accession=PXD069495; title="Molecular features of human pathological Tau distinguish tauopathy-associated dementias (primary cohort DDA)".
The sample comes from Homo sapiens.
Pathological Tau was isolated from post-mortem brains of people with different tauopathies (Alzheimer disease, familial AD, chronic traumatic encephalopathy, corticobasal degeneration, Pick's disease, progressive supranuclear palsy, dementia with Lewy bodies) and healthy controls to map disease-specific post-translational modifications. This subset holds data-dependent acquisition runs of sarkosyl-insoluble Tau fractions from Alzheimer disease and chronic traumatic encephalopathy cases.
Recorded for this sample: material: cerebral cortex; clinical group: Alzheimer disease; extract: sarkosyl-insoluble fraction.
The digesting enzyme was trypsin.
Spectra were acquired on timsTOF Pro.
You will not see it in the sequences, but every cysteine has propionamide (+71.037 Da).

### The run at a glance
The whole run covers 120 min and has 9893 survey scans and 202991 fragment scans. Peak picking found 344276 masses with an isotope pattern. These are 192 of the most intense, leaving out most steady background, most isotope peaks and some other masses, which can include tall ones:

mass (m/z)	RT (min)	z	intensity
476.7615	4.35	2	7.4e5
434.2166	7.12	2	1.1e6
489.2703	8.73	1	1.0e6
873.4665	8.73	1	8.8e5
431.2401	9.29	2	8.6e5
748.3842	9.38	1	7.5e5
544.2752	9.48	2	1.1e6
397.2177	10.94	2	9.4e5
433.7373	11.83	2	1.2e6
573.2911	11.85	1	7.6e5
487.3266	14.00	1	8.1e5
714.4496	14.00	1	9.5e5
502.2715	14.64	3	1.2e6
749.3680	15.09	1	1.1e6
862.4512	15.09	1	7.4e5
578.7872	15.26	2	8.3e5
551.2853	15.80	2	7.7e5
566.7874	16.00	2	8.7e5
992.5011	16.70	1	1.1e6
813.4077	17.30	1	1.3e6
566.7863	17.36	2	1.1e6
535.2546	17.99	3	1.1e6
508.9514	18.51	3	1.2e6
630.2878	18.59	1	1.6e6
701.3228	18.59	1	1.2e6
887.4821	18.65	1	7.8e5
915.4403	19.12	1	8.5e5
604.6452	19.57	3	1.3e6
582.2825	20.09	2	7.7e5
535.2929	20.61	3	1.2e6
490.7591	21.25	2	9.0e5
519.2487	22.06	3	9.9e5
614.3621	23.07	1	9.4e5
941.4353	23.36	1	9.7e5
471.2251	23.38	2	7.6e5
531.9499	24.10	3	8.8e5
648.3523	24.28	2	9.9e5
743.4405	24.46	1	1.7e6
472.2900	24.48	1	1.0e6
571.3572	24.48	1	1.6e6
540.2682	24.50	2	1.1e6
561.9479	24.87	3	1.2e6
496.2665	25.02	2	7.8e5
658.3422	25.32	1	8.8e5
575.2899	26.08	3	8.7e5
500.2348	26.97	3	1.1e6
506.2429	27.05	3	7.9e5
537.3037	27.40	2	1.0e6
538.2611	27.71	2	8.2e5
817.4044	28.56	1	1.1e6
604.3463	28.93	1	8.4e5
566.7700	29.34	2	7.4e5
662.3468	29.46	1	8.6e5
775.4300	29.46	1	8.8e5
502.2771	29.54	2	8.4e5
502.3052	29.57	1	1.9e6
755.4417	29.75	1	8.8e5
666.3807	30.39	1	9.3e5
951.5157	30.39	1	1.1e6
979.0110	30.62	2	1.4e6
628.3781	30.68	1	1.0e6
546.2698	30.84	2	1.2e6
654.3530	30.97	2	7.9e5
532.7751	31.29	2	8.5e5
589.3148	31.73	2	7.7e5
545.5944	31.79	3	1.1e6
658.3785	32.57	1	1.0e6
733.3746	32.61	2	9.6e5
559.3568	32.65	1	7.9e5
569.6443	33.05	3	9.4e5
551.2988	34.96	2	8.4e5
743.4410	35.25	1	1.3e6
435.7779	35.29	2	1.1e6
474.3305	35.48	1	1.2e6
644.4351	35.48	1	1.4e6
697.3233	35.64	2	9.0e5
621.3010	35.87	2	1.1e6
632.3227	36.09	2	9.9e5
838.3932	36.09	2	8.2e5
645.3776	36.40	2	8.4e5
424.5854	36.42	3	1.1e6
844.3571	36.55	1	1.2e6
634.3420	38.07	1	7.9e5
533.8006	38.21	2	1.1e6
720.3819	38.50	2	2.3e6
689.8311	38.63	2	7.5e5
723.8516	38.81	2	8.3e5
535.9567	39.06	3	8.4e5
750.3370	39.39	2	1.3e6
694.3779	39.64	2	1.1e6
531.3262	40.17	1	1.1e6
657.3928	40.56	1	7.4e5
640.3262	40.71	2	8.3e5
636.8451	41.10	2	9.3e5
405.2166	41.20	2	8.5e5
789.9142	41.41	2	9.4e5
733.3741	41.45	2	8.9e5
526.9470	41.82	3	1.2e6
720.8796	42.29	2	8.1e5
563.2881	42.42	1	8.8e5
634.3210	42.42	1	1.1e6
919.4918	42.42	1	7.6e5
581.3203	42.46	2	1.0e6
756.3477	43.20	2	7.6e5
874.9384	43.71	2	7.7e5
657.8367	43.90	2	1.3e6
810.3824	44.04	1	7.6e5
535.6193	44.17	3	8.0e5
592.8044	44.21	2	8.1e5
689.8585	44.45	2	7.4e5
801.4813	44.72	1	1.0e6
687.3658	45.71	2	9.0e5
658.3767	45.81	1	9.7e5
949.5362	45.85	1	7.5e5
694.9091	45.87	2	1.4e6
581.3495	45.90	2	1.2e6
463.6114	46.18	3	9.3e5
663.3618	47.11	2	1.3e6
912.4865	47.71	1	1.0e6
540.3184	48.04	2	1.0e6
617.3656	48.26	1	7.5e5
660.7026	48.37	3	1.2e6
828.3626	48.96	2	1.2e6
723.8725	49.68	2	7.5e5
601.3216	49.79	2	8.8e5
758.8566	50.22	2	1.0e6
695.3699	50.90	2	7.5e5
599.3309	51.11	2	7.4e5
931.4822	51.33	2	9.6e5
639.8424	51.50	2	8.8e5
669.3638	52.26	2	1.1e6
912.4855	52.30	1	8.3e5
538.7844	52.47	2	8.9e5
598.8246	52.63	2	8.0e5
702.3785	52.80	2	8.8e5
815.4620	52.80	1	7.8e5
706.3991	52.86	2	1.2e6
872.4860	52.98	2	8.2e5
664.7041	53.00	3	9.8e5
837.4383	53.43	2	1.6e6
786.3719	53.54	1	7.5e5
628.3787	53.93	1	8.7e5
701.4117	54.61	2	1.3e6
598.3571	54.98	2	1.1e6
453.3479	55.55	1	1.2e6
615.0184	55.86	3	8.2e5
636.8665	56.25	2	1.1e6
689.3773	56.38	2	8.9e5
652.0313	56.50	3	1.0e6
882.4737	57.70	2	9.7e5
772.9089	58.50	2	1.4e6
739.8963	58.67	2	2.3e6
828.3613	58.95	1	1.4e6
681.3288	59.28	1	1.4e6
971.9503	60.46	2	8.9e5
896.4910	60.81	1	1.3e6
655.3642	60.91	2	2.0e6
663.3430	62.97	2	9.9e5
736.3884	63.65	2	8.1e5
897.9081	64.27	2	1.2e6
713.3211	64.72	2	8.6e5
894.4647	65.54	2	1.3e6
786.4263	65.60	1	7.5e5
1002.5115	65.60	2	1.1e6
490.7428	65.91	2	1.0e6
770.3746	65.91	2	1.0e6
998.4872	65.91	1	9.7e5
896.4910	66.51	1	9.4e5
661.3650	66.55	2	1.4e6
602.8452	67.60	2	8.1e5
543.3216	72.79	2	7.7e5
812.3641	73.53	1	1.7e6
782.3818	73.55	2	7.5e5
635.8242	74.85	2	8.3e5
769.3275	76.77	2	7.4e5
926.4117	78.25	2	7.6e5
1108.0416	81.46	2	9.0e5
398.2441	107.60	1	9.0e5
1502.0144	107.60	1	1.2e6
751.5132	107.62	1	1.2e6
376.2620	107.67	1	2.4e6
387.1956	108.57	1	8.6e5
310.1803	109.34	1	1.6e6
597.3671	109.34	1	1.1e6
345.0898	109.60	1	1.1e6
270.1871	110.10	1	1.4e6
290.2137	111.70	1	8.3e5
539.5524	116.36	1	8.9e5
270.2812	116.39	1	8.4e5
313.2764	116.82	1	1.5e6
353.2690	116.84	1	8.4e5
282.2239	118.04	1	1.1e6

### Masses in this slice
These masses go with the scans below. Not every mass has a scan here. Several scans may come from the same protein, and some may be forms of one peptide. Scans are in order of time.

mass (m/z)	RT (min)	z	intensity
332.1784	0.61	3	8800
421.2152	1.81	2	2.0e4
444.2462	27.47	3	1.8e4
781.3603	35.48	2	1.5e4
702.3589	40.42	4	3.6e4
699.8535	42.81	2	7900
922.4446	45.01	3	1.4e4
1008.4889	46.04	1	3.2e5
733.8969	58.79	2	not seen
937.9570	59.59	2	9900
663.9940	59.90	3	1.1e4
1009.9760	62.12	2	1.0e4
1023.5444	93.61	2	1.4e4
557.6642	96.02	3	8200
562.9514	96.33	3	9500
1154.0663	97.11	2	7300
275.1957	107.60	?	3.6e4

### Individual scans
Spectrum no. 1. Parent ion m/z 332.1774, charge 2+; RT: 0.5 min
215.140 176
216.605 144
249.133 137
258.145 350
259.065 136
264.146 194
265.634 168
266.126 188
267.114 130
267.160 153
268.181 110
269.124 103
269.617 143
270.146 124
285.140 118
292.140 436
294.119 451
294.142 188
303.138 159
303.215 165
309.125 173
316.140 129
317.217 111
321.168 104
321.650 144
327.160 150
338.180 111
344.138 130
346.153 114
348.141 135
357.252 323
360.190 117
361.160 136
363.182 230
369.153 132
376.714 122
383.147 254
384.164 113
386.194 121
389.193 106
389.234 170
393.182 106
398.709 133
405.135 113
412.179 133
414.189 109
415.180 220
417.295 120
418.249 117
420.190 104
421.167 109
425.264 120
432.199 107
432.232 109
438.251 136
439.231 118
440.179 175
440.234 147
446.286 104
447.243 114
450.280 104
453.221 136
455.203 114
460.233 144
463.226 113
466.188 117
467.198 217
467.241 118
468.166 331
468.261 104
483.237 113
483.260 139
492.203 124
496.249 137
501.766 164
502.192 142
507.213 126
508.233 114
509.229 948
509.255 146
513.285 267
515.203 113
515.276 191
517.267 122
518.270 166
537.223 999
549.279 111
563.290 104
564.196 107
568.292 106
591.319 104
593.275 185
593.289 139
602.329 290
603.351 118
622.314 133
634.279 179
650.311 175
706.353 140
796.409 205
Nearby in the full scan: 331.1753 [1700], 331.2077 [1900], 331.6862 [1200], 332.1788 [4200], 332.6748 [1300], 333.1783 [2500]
Peak identities: none
Best hit: no reliable match

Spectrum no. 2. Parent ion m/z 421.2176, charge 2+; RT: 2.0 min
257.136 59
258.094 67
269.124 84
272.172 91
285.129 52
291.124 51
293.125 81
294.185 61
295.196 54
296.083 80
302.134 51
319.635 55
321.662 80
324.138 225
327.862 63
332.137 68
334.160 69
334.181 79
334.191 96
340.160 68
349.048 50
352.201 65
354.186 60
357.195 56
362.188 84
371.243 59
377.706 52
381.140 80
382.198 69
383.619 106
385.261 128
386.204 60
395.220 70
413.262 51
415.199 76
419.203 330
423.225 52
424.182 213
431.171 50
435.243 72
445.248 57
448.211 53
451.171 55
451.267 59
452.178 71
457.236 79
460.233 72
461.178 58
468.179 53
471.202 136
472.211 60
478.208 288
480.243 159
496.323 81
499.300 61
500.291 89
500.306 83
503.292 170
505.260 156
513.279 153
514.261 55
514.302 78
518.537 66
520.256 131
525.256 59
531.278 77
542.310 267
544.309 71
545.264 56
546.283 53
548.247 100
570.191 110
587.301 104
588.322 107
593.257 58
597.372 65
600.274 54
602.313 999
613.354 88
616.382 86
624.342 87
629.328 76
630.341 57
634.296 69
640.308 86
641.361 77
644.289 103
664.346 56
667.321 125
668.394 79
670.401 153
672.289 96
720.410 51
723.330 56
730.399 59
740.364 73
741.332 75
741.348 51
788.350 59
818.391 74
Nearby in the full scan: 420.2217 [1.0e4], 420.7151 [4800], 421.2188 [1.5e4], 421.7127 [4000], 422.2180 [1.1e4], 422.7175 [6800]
Peak identities: none
Best hit: unknown

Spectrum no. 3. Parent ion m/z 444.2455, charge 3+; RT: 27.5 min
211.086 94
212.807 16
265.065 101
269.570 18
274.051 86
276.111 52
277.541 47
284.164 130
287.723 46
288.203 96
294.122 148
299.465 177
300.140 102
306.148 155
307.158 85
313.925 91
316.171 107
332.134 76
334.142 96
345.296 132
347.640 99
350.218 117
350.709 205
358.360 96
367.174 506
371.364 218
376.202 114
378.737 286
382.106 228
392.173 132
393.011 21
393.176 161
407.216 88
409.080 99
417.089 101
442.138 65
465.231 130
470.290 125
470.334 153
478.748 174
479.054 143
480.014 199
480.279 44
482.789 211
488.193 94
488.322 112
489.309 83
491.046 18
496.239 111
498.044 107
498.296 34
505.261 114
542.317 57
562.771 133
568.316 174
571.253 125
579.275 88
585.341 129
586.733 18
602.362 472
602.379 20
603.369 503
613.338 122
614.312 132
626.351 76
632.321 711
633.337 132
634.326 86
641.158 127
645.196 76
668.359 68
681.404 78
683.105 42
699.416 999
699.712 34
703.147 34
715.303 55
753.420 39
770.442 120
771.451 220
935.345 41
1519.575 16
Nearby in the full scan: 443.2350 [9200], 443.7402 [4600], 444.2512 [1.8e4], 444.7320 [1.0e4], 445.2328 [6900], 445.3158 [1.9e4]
Peak identities: 699.416 y6 | 632.321 b6 | 367.174 b3 | 602.362 y5 | 482.789 y9 2+ | 614.312 b6-H2O | 585.341 y5-NH3 | 770.442 y7 | 350.218 y6 2+ | 488.322 y4 | 288.203 y2 | 681.404 y6-H2O | 753.420 y7-NH3
Best hit: THQPPAPNSLIR
Chance of being right: 99%
From: Complement C1q subcomponent subunit C (C1QC, P02747)

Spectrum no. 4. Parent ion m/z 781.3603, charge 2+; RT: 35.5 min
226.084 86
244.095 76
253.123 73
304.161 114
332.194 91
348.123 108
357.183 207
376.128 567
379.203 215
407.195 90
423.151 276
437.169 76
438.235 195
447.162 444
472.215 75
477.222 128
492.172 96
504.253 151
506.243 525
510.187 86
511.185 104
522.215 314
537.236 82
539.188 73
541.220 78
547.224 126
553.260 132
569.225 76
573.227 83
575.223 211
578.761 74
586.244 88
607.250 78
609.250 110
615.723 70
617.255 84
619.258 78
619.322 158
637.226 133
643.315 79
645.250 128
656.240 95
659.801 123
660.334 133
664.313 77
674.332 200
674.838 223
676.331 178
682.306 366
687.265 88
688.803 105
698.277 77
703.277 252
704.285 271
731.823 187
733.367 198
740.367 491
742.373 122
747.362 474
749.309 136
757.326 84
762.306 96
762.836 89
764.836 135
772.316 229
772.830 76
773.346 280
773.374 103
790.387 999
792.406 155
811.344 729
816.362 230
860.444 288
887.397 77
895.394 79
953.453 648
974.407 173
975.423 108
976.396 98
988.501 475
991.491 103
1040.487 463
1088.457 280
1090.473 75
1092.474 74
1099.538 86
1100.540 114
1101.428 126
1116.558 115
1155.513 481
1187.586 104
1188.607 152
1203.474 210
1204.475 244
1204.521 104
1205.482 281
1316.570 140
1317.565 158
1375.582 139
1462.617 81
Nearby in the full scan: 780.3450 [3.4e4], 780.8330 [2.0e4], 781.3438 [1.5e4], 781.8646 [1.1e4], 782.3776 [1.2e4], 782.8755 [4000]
Peak identities: 790.387 y7 | 953.453 y8 | 506.243 y4 | 1155.513 y10 | 1040.487 y9 | 522.215 b5 | 423.151 int SGYD | 772.316 b7 | 733.367 y6 | 731.823 y13 2+ | 619.322 y5 | 1375.582 y12 | 477.222 y8 2+ | 659.801 y11 2+ | 609.250 b6 | 773.374 y7-NH3 | 332.194 y3 | 407.195 b4 | 1462.617 y13 | 772.830 precursor-NH3 2+
Best hit: VSGYDSYGNICGQK
Chance of being right: 99%
From: Choline transporter-like protein 1 (SLC44A1, Q8WWI5)

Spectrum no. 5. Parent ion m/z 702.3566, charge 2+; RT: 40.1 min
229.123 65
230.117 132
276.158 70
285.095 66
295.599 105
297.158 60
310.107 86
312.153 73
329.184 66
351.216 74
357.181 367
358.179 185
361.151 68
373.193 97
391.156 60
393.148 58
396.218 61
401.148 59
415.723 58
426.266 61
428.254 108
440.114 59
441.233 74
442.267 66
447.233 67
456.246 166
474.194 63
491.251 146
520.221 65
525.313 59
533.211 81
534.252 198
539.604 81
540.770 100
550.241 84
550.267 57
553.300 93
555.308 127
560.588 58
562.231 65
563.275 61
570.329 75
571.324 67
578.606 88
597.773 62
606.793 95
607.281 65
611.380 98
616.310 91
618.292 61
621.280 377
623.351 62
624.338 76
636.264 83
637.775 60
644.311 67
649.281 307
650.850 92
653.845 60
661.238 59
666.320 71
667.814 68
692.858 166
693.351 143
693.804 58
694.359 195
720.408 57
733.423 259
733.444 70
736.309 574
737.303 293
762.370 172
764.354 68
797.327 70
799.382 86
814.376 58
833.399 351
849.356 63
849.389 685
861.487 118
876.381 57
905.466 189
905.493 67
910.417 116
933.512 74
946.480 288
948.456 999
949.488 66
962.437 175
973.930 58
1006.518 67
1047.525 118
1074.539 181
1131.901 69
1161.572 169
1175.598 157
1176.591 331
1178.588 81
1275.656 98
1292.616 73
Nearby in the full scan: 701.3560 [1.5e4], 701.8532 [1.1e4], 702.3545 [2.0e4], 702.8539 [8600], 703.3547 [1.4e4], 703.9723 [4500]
Peak identities: 948.456 y8 | 849.389 y7 | 736.309 y6 | 621.280 y5 | 357.181 b3 | 1161.572 y10 | 456.246 b4 | 693.351 precursor-H2O 2+ | 555.308 b5 | 1047.525 y9 | 428.254 a4 | 550.241 y4 | 533.211 y4-NH3 | 329.184 a3
Best hit: IENVVLDANCSR
Chance of being right: 99%
From: Polyadenylate-binding protein-interacting protein 1 (PAIP1, Q9H074)
Probable second peptide in the scan: QVTQLAIDTEER, 2+, precursor 701.86. Ions: 534.252 y4 | 570.329 b5 | 649.281 y5 | 833.399 y7 | 946.480 y8 | 1074.539 y9 | 1175.598 y10

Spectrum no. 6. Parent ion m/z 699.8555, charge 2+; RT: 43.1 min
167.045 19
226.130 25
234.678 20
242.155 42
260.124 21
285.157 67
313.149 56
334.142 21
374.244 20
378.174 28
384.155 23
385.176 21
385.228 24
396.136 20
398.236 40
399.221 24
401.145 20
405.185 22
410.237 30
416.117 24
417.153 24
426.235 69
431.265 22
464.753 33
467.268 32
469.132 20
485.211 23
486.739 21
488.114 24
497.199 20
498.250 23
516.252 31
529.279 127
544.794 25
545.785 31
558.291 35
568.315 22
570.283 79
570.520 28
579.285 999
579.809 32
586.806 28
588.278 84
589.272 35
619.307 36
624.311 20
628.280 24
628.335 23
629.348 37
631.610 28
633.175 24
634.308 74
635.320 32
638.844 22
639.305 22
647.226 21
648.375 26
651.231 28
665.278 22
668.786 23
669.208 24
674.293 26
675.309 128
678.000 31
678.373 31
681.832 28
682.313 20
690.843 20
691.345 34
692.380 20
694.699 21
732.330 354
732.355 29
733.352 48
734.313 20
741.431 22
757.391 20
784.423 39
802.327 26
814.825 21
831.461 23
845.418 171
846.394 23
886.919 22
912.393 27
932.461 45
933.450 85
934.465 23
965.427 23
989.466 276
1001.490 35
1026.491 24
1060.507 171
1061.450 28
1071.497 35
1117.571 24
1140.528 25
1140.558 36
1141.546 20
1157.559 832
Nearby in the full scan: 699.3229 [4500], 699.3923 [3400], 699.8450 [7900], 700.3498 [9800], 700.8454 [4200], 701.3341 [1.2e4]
Peak identities: 579.285 y11 2+ | 1157.559 y11 | 732.330 y6 | 989.466 y9 | 845.418 y7 | 1060.507 y10 | 675.309 y5 | 588.278 y4 | 570.283 y11-H2O 2+ | 634.308 y12-H2O 2+ | 426.235 int PAGSL | 313.149 int PAGS | 932.461 y8 | 691.345 precursor-NH3 2+ | 467.268 b5 | 410.237 b4 | 1140.528 y11-NH3 | 690.843 precursor-H2O 2+
Best hit: LQPAGSLGSYSYR
Chance of being right: 99%
From: Prostaglandin-H2 D-isomerase (PTGDS, P41222)

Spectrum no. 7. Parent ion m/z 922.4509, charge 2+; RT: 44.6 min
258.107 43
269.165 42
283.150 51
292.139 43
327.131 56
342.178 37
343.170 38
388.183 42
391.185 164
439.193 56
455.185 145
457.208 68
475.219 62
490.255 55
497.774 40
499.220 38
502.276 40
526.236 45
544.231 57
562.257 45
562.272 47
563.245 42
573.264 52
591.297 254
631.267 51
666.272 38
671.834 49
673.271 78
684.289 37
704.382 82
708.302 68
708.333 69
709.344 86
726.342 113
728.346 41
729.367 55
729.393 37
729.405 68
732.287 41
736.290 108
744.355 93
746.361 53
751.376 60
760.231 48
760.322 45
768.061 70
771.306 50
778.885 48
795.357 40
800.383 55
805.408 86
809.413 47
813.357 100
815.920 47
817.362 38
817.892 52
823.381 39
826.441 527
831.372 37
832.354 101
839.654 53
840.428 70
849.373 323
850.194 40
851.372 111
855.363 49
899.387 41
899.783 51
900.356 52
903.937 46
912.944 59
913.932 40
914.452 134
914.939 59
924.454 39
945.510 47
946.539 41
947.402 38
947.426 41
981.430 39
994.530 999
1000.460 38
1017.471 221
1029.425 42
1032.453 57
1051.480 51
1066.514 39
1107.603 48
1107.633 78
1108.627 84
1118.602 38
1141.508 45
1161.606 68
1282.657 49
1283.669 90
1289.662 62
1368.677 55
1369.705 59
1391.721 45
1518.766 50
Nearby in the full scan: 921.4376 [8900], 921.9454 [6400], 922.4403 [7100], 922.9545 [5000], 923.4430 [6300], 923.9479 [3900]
Peak identities: 994.530 y10 | 826.441 y8 | 849.373 b8 | 1017.471 b10 | 736.290 b7 | 832.354 b8-NH3 | 805.408 y16-H2O 2+ | 457.208 b5-H2O | 708.302 a7 | 475.219 b5 | 912.944 precursor-H2O 2+ | 544.231 b6-H2O | 1368.677 y13 | 778.885 y15 2+ | 1107.603 y11 | 809.413 y8-NH3 | 562.257 b6 | 388.183 int QAST | 497.774 y10 2+ | 1000.460 b10-NH3 | 729.393 y7 | 831.372 b8-H2O
Best hit: SQASTSCLPAPPAESVAR picked at isotope +1
Chance of being right: 40%
From: Amyloid beta precursor protein binding family B member 1 (APBB1, O00213), if the peptide is right

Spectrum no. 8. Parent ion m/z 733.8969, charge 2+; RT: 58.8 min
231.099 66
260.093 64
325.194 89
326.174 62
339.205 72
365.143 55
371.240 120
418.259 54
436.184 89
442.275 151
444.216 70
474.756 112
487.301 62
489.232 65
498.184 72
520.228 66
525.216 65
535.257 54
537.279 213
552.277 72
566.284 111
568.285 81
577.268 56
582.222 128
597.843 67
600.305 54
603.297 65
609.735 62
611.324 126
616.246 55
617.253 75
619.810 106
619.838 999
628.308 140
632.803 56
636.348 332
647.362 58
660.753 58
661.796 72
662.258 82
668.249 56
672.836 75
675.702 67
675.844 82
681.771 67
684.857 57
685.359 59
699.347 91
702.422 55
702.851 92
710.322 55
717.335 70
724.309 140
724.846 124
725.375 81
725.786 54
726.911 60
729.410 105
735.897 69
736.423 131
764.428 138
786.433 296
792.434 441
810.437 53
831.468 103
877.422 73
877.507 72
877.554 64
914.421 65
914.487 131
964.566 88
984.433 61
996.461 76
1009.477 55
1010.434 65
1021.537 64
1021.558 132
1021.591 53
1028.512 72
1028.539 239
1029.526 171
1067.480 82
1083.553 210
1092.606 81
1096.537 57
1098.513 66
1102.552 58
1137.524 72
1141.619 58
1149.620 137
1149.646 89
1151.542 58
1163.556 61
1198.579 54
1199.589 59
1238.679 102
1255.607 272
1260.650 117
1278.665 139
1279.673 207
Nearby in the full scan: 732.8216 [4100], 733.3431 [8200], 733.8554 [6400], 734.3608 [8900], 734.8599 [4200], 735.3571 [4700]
Peak identities: 619.838 y11 2+ | 786.433 y7 | 1028.539 y9 | 442.275 y4 | 914.487 y8 | 611.324 y11-NH3 2+ | 371.240 y3 | 729.410 y6 | 1238.679 y11 | 725.375 precursor-NH3 2+ | 326.174 b3 | 1141.619 y10 | 1096.537 b10
Best hit: DIPLNQGCLAPVR
Chance of being right: 99%
From: 5-oxoprolinase (OPLAH, O14841)

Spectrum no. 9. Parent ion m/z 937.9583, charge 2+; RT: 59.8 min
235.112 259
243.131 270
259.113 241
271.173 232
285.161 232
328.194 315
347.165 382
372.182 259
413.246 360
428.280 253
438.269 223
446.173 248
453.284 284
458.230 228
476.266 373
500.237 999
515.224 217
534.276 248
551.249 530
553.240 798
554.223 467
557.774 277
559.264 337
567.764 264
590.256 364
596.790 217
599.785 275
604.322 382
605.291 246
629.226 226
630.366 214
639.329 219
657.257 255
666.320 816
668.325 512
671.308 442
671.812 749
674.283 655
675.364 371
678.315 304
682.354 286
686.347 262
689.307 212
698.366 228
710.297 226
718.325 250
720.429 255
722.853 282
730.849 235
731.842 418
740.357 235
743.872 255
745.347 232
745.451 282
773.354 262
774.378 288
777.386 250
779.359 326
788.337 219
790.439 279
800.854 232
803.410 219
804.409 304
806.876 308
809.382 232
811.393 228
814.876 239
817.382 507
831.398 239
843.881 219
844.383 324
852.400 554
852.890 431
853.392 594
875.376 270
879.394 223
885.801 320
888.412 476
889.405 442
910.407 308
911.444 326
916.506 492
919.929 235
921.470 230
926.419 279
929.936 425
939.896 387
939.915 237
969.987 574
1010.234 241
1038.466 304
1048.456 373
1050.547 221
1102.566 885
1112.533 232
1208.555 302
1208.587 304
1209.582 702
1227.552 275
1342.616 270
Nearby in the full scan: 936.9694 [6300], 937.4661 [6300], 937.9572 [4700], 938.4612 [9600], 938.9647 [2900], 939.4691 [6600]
Peak identities: 500.237 b4 | 1102.566 y10 | 674.283 b5 | 916.506 y8 | 604.322 y5 | 476.266 y4 | 675.364 y6 | 243.131 b2 | 773.354 b6 | 372.182 b3 | 657.257 b5-NH3 | 743.872 y13-NH3 2+ | 803.410 y7
Best hit: LEEQCVDALQAQGFPR
Chance of being right: 99%
From: 5-oxoprolinase (OPLAH, O14841)

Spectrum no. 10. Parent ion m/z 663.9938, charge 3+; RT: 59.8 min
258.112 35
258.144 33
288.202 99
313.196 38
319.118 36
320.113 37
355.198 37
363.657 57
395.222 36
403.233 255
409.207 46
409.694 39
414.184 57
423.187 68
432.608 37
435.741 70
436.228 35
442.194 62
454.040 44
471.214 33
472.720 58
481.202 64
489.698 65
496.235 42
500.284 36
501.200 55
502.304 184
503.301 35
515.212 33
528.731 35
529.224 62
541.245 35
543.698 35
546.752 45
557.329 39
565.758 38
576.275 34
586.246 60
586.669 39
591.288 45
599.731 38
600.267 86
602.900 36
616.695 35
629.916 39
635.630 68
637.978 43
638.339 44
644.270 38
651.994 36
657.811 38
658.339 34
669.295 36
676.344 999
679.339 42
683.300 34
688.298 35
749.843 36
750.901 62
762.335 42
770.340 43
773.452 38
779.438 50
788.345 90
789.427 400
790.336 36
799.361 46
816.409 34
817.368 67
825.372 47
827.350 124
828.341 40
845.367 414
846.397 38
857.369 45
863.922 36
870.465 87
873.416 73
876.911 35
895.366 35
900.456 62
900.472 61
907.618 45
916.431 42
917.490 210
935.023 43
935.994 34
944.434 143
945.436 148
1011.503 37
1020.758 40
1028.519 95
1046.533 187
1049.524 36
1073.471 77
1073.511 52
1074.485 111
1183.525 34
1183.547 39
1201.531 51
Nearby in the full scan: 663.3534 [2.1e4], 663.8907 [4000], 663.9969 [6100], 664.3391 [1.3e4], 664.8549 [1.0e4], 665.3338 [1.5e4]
Peak identities: 676.344 y5 | 845.367 b9 | 789.427 y6 | 403.233 y3 | 917.490 y7 | 1046.533 y8 | 502.304 y4 | 945.436 b10 13C | 944.434 b10 | 827.350 b9-H2O | 288.202 y2 | 1028.519 y8-H2O | 788.345 b8 | 600.267 int PQTN(+0.98)GT | 1073.471 b11 | 817.368 a9 | 900.456 y7-NH3 | 442.194 int PQTN(+0.98) | 529.224 b5 | 586.246 b6 | 1201.531 b12 | 770.340 b8-H2O | 828.341 b9-NH3 | 395.222 y6 2+ | 669.295 b7-H2O | 658.339 y5-H2O | 1183.525 b12-H2O | 258.144 int TGV
Best hit: SPQTN(+0.98)GTTGVEQICVDIR
Chance of being right: 95%
From: Neuronal membrane glycoprotein M6-b (GPM6B, Q13491)

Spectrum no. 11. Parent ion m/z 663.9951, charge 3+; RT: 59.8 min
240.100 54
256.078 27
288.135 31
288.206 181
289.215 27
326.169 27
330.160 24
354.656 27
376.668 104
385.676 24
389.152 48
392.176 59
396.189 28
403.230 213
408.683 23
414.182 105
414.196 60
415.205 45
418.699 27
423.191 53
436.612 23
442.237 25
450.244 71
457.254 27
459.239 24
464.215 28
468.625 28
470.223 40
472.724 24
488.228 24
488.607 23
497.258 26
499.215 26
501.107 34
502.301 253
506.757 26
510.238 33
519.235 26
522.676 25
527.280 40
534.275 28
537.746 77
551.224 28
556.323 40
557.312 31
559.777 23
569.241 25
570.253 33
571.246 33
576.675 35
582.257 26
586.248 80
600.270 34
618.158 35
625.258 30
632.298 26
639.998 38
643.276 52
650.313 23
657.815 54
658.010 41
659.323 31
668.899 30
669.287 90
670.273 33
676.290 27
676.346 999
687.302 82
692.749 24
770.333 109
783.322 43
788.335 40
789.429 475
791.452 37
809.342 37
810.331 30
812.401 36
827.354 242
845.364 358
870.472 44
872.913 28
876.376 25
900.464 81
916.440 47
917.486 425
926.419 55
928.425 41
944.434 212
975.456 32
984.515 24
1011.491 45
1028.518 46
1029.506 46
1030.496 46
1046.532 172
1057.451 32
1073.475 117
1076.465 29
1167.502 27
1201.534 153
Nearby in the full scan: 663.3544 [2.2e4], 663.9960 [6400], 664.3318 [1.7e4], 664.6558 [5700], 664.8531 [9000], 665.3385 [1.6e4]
Same precursor as scan 10 and at about the same time. Shared peaks include that scan's b12, y2, y3, y4, y5, y6, y7 and y8.
Peak identities: 676.346 y5 | 789.429 y6 | 917.486 y7 | 845.364 b9 | 502.301 y4 | 827.354 b9-H2O | 403.230 y3 | 944.434 b10 | 288.206 y2 | 1046.532 y8 | 1201.534 b12 | 1073.475 b11 | 770.333 b8-H2O | 669.287 b7-H2O | 687.302 b7 | 900.464 y7-NH3 | 586.248 b6 | 450.244 y7-H2O 2+ | 414.196 b4 | 926.419 b10-H2O | 389.152 int CVD | 916.440 a10 | 1029.506 y8-NH3 | 1028.518 y8-H2O | 788.335 b8 | 670.273 b7-NH3 | 659.323 y5-NH3 | 396.189 b4-H2O | 499.215 int PQTN(+0.98)G | 330.160 y5-NH3 2+
Best hit: SPQTN(+0.98)GTTGVEQICVDIR
Chance of being right: 99%
From: Neuronal membrane glycoprotein M6-b (GPM6B, Q13491)

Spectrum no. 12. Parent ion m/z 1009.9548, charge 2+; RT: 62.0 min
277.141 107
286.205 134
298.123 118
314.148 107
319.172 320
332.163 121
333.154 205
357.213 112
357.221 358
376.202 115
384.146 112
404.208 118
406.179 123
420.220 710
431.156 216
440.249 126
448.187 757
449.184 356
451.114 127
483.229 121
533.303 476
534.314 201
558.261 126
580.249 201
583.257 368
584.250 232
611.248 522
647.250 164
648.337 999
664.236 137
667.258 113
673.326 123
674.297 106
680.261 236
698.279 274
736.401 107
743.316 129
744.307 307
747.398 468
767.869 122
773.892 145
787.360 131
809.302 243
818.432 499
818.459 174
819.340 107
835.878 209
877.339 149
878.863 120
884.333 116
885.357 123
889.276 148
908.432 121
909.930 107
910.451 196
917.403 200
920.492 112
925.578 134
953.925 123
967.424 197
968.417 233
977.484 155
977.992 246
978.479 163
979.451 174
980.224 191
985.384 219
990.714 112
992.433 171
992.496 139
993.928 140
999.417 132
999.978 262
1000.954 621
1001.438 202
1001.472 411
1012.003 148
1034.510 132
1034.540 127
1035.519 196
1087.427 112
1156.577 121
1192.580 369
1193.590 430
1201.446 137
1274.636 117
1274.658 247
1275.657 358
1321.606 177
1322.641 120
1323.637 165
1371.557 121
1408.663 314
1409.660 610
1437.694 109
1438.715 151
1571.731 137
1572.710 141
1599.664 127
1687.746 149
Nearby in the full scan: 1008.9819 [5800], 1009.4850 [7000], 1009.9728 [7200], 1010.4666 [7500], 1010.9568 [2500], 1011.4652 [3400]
Peak identities: 648.337 y6 | 448.187 b4 | 420.220 y4 | 1000.954 precursor-H2O 2+ | 611.248 b5 | 818.432 y8 | 533.303 y5 | 747.398 y7 | 1193.590 y12 13C | 1192.580 y12 | 319.172 y3 | 1408.663 y14 | 698.279 b6 | 809.302 b7-H2O | 680.261 b6-H2O | 985.384 b9 | 431.156 b4-NH3 | 333.154 b3 | 1001.438 precursor-NH3 2+ | 917.403 y17 2+ | 1321.606 y13 | 1201.446 b11 | 1571.731 y15 | 1034.510 y10 | 1599.664 b15 | 1371.557 b13 | 884.333 b8
Best hit: NAFDYSEGTDTAVDLTSGR
Chance of being right: 99%
From: Protein piccolo (PCLO, Q9Y6V0)

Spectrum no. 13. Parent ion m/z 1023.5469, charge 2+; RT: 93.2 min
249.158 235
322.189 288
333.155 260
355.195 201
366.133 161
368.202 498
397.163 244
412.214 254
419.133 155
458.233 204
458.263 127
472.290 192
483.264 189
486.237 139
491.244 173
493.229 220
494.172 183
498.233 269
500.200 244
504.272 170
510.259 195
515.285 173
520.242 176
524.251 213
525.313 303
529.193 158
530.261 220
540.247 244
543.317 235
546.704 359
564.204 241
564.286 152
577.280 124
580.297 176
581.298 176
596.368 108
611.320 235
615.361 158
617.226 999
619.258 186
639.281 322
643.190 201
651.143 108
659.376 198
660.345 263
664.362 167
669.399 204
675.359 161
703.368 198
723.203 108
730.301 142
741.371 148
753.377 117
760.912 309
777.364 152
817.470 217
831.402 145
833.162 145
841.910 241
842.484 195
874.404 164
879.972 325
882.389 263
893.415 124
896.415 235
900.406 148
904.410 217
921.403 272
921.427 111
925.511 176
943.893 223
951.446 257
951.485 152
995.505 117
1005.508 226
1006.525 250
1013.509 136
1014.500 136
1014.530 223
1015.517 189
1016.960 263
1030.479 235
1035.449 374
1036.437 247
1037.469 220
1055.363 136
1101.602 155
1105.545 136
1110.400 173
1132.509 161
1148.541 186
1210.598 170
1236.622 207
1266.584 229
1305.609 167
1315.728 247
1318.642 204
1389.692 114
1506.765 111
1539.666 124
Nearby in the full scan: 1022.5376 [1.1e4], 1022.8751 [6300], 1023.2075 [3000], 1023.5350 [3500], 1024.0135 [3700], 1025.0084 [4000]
Peak identities: none
Best hit: no confident match

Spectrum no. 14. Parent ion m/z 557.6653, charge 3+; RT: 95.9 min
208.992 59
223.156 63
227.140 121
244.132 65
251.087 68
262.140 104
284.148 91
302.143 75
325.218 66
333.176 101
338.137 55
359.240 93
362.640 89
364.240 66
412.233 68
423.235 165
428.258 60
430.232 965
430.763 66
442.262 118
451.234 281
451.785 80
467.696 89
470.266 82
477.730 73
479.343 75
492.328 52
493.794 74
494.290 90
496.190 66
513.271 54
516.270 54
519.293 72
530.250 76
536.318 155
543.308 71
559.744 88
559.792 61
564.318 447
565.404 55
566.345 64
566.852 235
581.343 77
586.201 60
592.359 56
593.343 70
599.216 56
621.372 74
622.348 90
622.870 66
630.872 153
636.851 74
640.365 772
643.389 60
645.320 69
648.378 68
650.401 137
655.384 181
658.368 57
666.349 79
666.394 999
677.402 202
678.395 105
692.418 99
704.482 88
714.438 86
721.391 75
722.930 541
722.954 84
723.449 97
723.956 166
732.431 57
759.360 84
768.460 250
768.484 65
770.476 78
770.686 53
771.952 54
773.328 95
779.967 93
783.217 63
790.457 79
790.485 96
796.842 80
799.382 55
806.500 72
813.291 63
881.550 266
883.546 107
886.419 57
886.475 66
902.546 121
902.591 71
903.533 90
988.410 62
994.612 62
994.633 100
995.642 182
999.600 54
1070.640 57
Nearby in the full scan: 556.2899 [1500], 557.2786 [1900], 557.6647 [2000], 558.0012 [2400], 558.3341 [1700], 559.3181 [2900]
Peak identities: 666.394 y12 2+ | 430.232 y4 | 640.365 y6 | 722.930 y13 2+ | 451.234 int LAEH | 881.550 y8 | 768.460 y7 | 630.872 y11 2+ | 227.140 b2 | 262.140 y2 | 333.176 y3 | 994.633 y9 | 622.348 y6-H2O | 903.533 b8 | 790.457 b7 | 770.476 y14-H2O 2+ | 621.372 b11 2+ | 543.308 y5 | 244.132 y2-H2O | 566.345 y10 2+ | 492.328 int HLLK
Best hit: (+42.01)-ALLAEHLLKPLPADK
Chance of being right: 99%
From: Glycolipid transfer protein (GLTP, Q9NZD2)

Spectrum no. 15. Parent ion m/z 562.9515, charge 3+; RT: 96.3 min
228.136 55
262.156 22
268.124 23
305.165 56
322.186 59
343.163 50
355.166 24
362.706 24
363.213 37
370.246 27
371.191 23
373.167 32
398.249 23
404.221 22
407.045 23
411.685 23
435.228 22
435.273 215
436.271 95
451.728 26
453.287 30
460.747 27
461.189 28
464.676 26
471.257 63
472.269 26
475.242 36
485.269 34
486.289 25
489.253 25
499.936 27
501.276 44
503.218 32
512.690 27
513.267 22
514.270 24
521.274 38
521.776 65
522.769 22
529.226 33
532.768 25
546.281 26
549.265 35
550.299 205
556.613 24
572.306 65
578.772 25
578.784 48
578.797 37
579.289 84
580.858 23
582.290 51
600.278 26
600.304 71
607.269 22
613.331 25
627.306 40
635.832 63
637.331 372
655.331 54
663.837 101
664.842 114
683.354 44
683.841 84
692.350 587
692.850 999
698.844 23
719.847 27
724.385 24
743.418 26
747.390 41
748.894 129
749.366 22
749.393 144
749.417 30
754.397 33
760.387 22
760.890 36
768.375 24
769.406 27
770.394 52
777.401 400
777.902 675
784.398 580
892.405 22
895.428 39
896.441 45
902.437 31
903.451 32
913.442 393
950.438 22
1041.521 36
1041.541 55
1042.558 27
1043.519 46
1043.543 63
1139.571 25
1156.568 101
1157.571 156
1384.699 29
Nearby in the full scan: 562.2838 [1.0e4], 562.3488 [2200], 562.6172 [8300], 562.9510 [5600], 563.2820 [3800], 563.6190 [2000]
Peak identities: 692.350 b12 2+ | 663.837 b11 2+ | 683.841 b12-NH3 2+ | 1041.541 b9 | 655.331 b11-NH3 2+ | 770.394 y13 2+ | 683.354 b12-H2O 2+ | 521.274 b9 2+
Best hit: FLPPDDRTVREGER
Chance of being right: 75%
From: Isoform 2 of Leucine-rich repeat-containing protein 36 (LRRC36, Q1X8D7-2) (or a close relative), if the peptide is right
Probable second peptide in the scan: MGIGGLDKEFSDIFR, 3+, precursor 562.28. Ions: 322.186 y2 | 435.273 y3 | 550.299 y4 | 637.331 y5 | 784.398 y6 | 913.442 y7

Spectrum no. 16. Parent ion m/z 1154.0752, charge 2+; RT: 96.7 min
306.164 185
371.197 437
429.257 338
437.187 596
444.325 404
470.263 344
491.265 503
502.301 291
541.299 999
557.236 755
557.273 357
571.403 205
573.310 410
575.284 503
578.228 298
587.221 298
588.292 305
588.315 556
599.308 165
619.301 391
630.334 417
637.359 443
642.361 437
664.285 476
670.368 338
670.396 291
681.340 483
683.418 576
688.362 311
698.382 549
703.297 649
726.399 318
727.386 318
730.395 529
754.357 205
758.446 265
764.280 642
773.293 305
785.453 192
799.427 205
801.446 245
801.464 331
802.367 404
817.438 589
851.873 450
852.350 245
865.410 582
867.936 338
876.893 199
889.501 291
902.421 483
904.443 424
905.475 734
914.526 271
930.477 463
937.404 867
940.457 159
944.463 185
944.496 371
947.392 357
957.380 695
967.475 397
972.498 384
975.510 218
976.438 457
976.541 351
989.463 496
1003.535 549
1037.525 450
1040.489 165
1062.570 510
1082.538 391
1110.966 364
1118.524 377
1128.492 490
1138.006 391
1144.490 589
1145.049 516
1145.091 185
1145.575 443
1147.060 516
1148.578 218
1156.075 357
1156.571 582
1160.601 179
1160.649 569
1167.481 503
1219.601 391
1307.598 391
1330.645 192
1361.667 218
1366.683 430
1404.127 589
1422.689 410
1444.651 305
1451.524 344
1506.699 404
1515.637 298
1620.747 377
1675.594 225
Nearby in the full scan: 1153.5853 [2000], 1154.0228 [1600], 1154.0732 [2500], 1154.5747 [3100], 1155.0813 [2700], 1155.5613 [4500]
Peak identities: 541.299 b5 | 491.265 y4 | 637.359 b6-NH3 | 1506.699 y13 | 470.263 b4 | 801.446 b7
Best hit: ELLNALFSNPM(+15.99)DDNLICAVK
Chance of being right: 85%
From: Polyadenylate-binding protein-interacting protein 1 (PAIP1, Q9H074)

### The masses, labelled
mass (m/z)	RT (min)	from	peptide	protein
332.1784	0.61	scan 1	not assigned	-
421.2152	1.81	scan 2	not assigned	-
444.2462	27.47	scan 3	THQPPAPNSLIR	C1QC
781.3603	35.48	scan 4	VSGYDSYGNICGQK	SLC44A1
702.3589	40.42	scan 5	IENVVLDANCSR	PAIP1
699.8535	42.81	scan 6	LQPAGSLGSYSYR	PTGDS
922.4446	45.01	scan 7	SQASTSCLPAPPAESVAR picked at isotope +1 (only a guess)	APBB1, if the peptide is right
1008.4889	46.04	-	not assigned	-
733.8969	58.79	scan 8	DIPLNQGCLAPVR	OPLAH
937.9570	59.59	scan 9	LEEQCVDALQAQGFPR	OPLAH
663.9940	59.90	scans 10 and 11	SPQTN(+0.98)GTTGVEQICVDIR	GPM6B
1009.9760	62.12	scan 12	NAFDYSEGTDTAVDLTSGR	PCLO
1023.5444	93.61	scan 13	not assigned	-
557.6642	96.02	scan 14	(+42.01)-ALLAEHLLKPLPADK	GLTP
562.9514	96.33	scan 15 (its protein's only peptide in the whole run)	FLPPDDRTVREGER (uncertain)	LRRC36 (or a close relative), if the peptide is right (rests on one peptide)
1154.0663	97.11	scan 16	ELLNALFSNPM(+15.99)DDNLICAVK	PAIP1
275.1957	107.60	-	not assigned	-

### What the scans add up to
- Scans 5 and 16: 2 peptides of Polyadenylate-binding protein-interacting protein 1 (PAIP1, Q9H074). These scans cover residues 302-321 and 349-360 of its 479 residues.
- Scans 8 and 9: 2 peptides of 5-oxoprolinase (OPLAH, O14841). These scans cover residues 554-569 and 1046-1058 of its 1288 residues.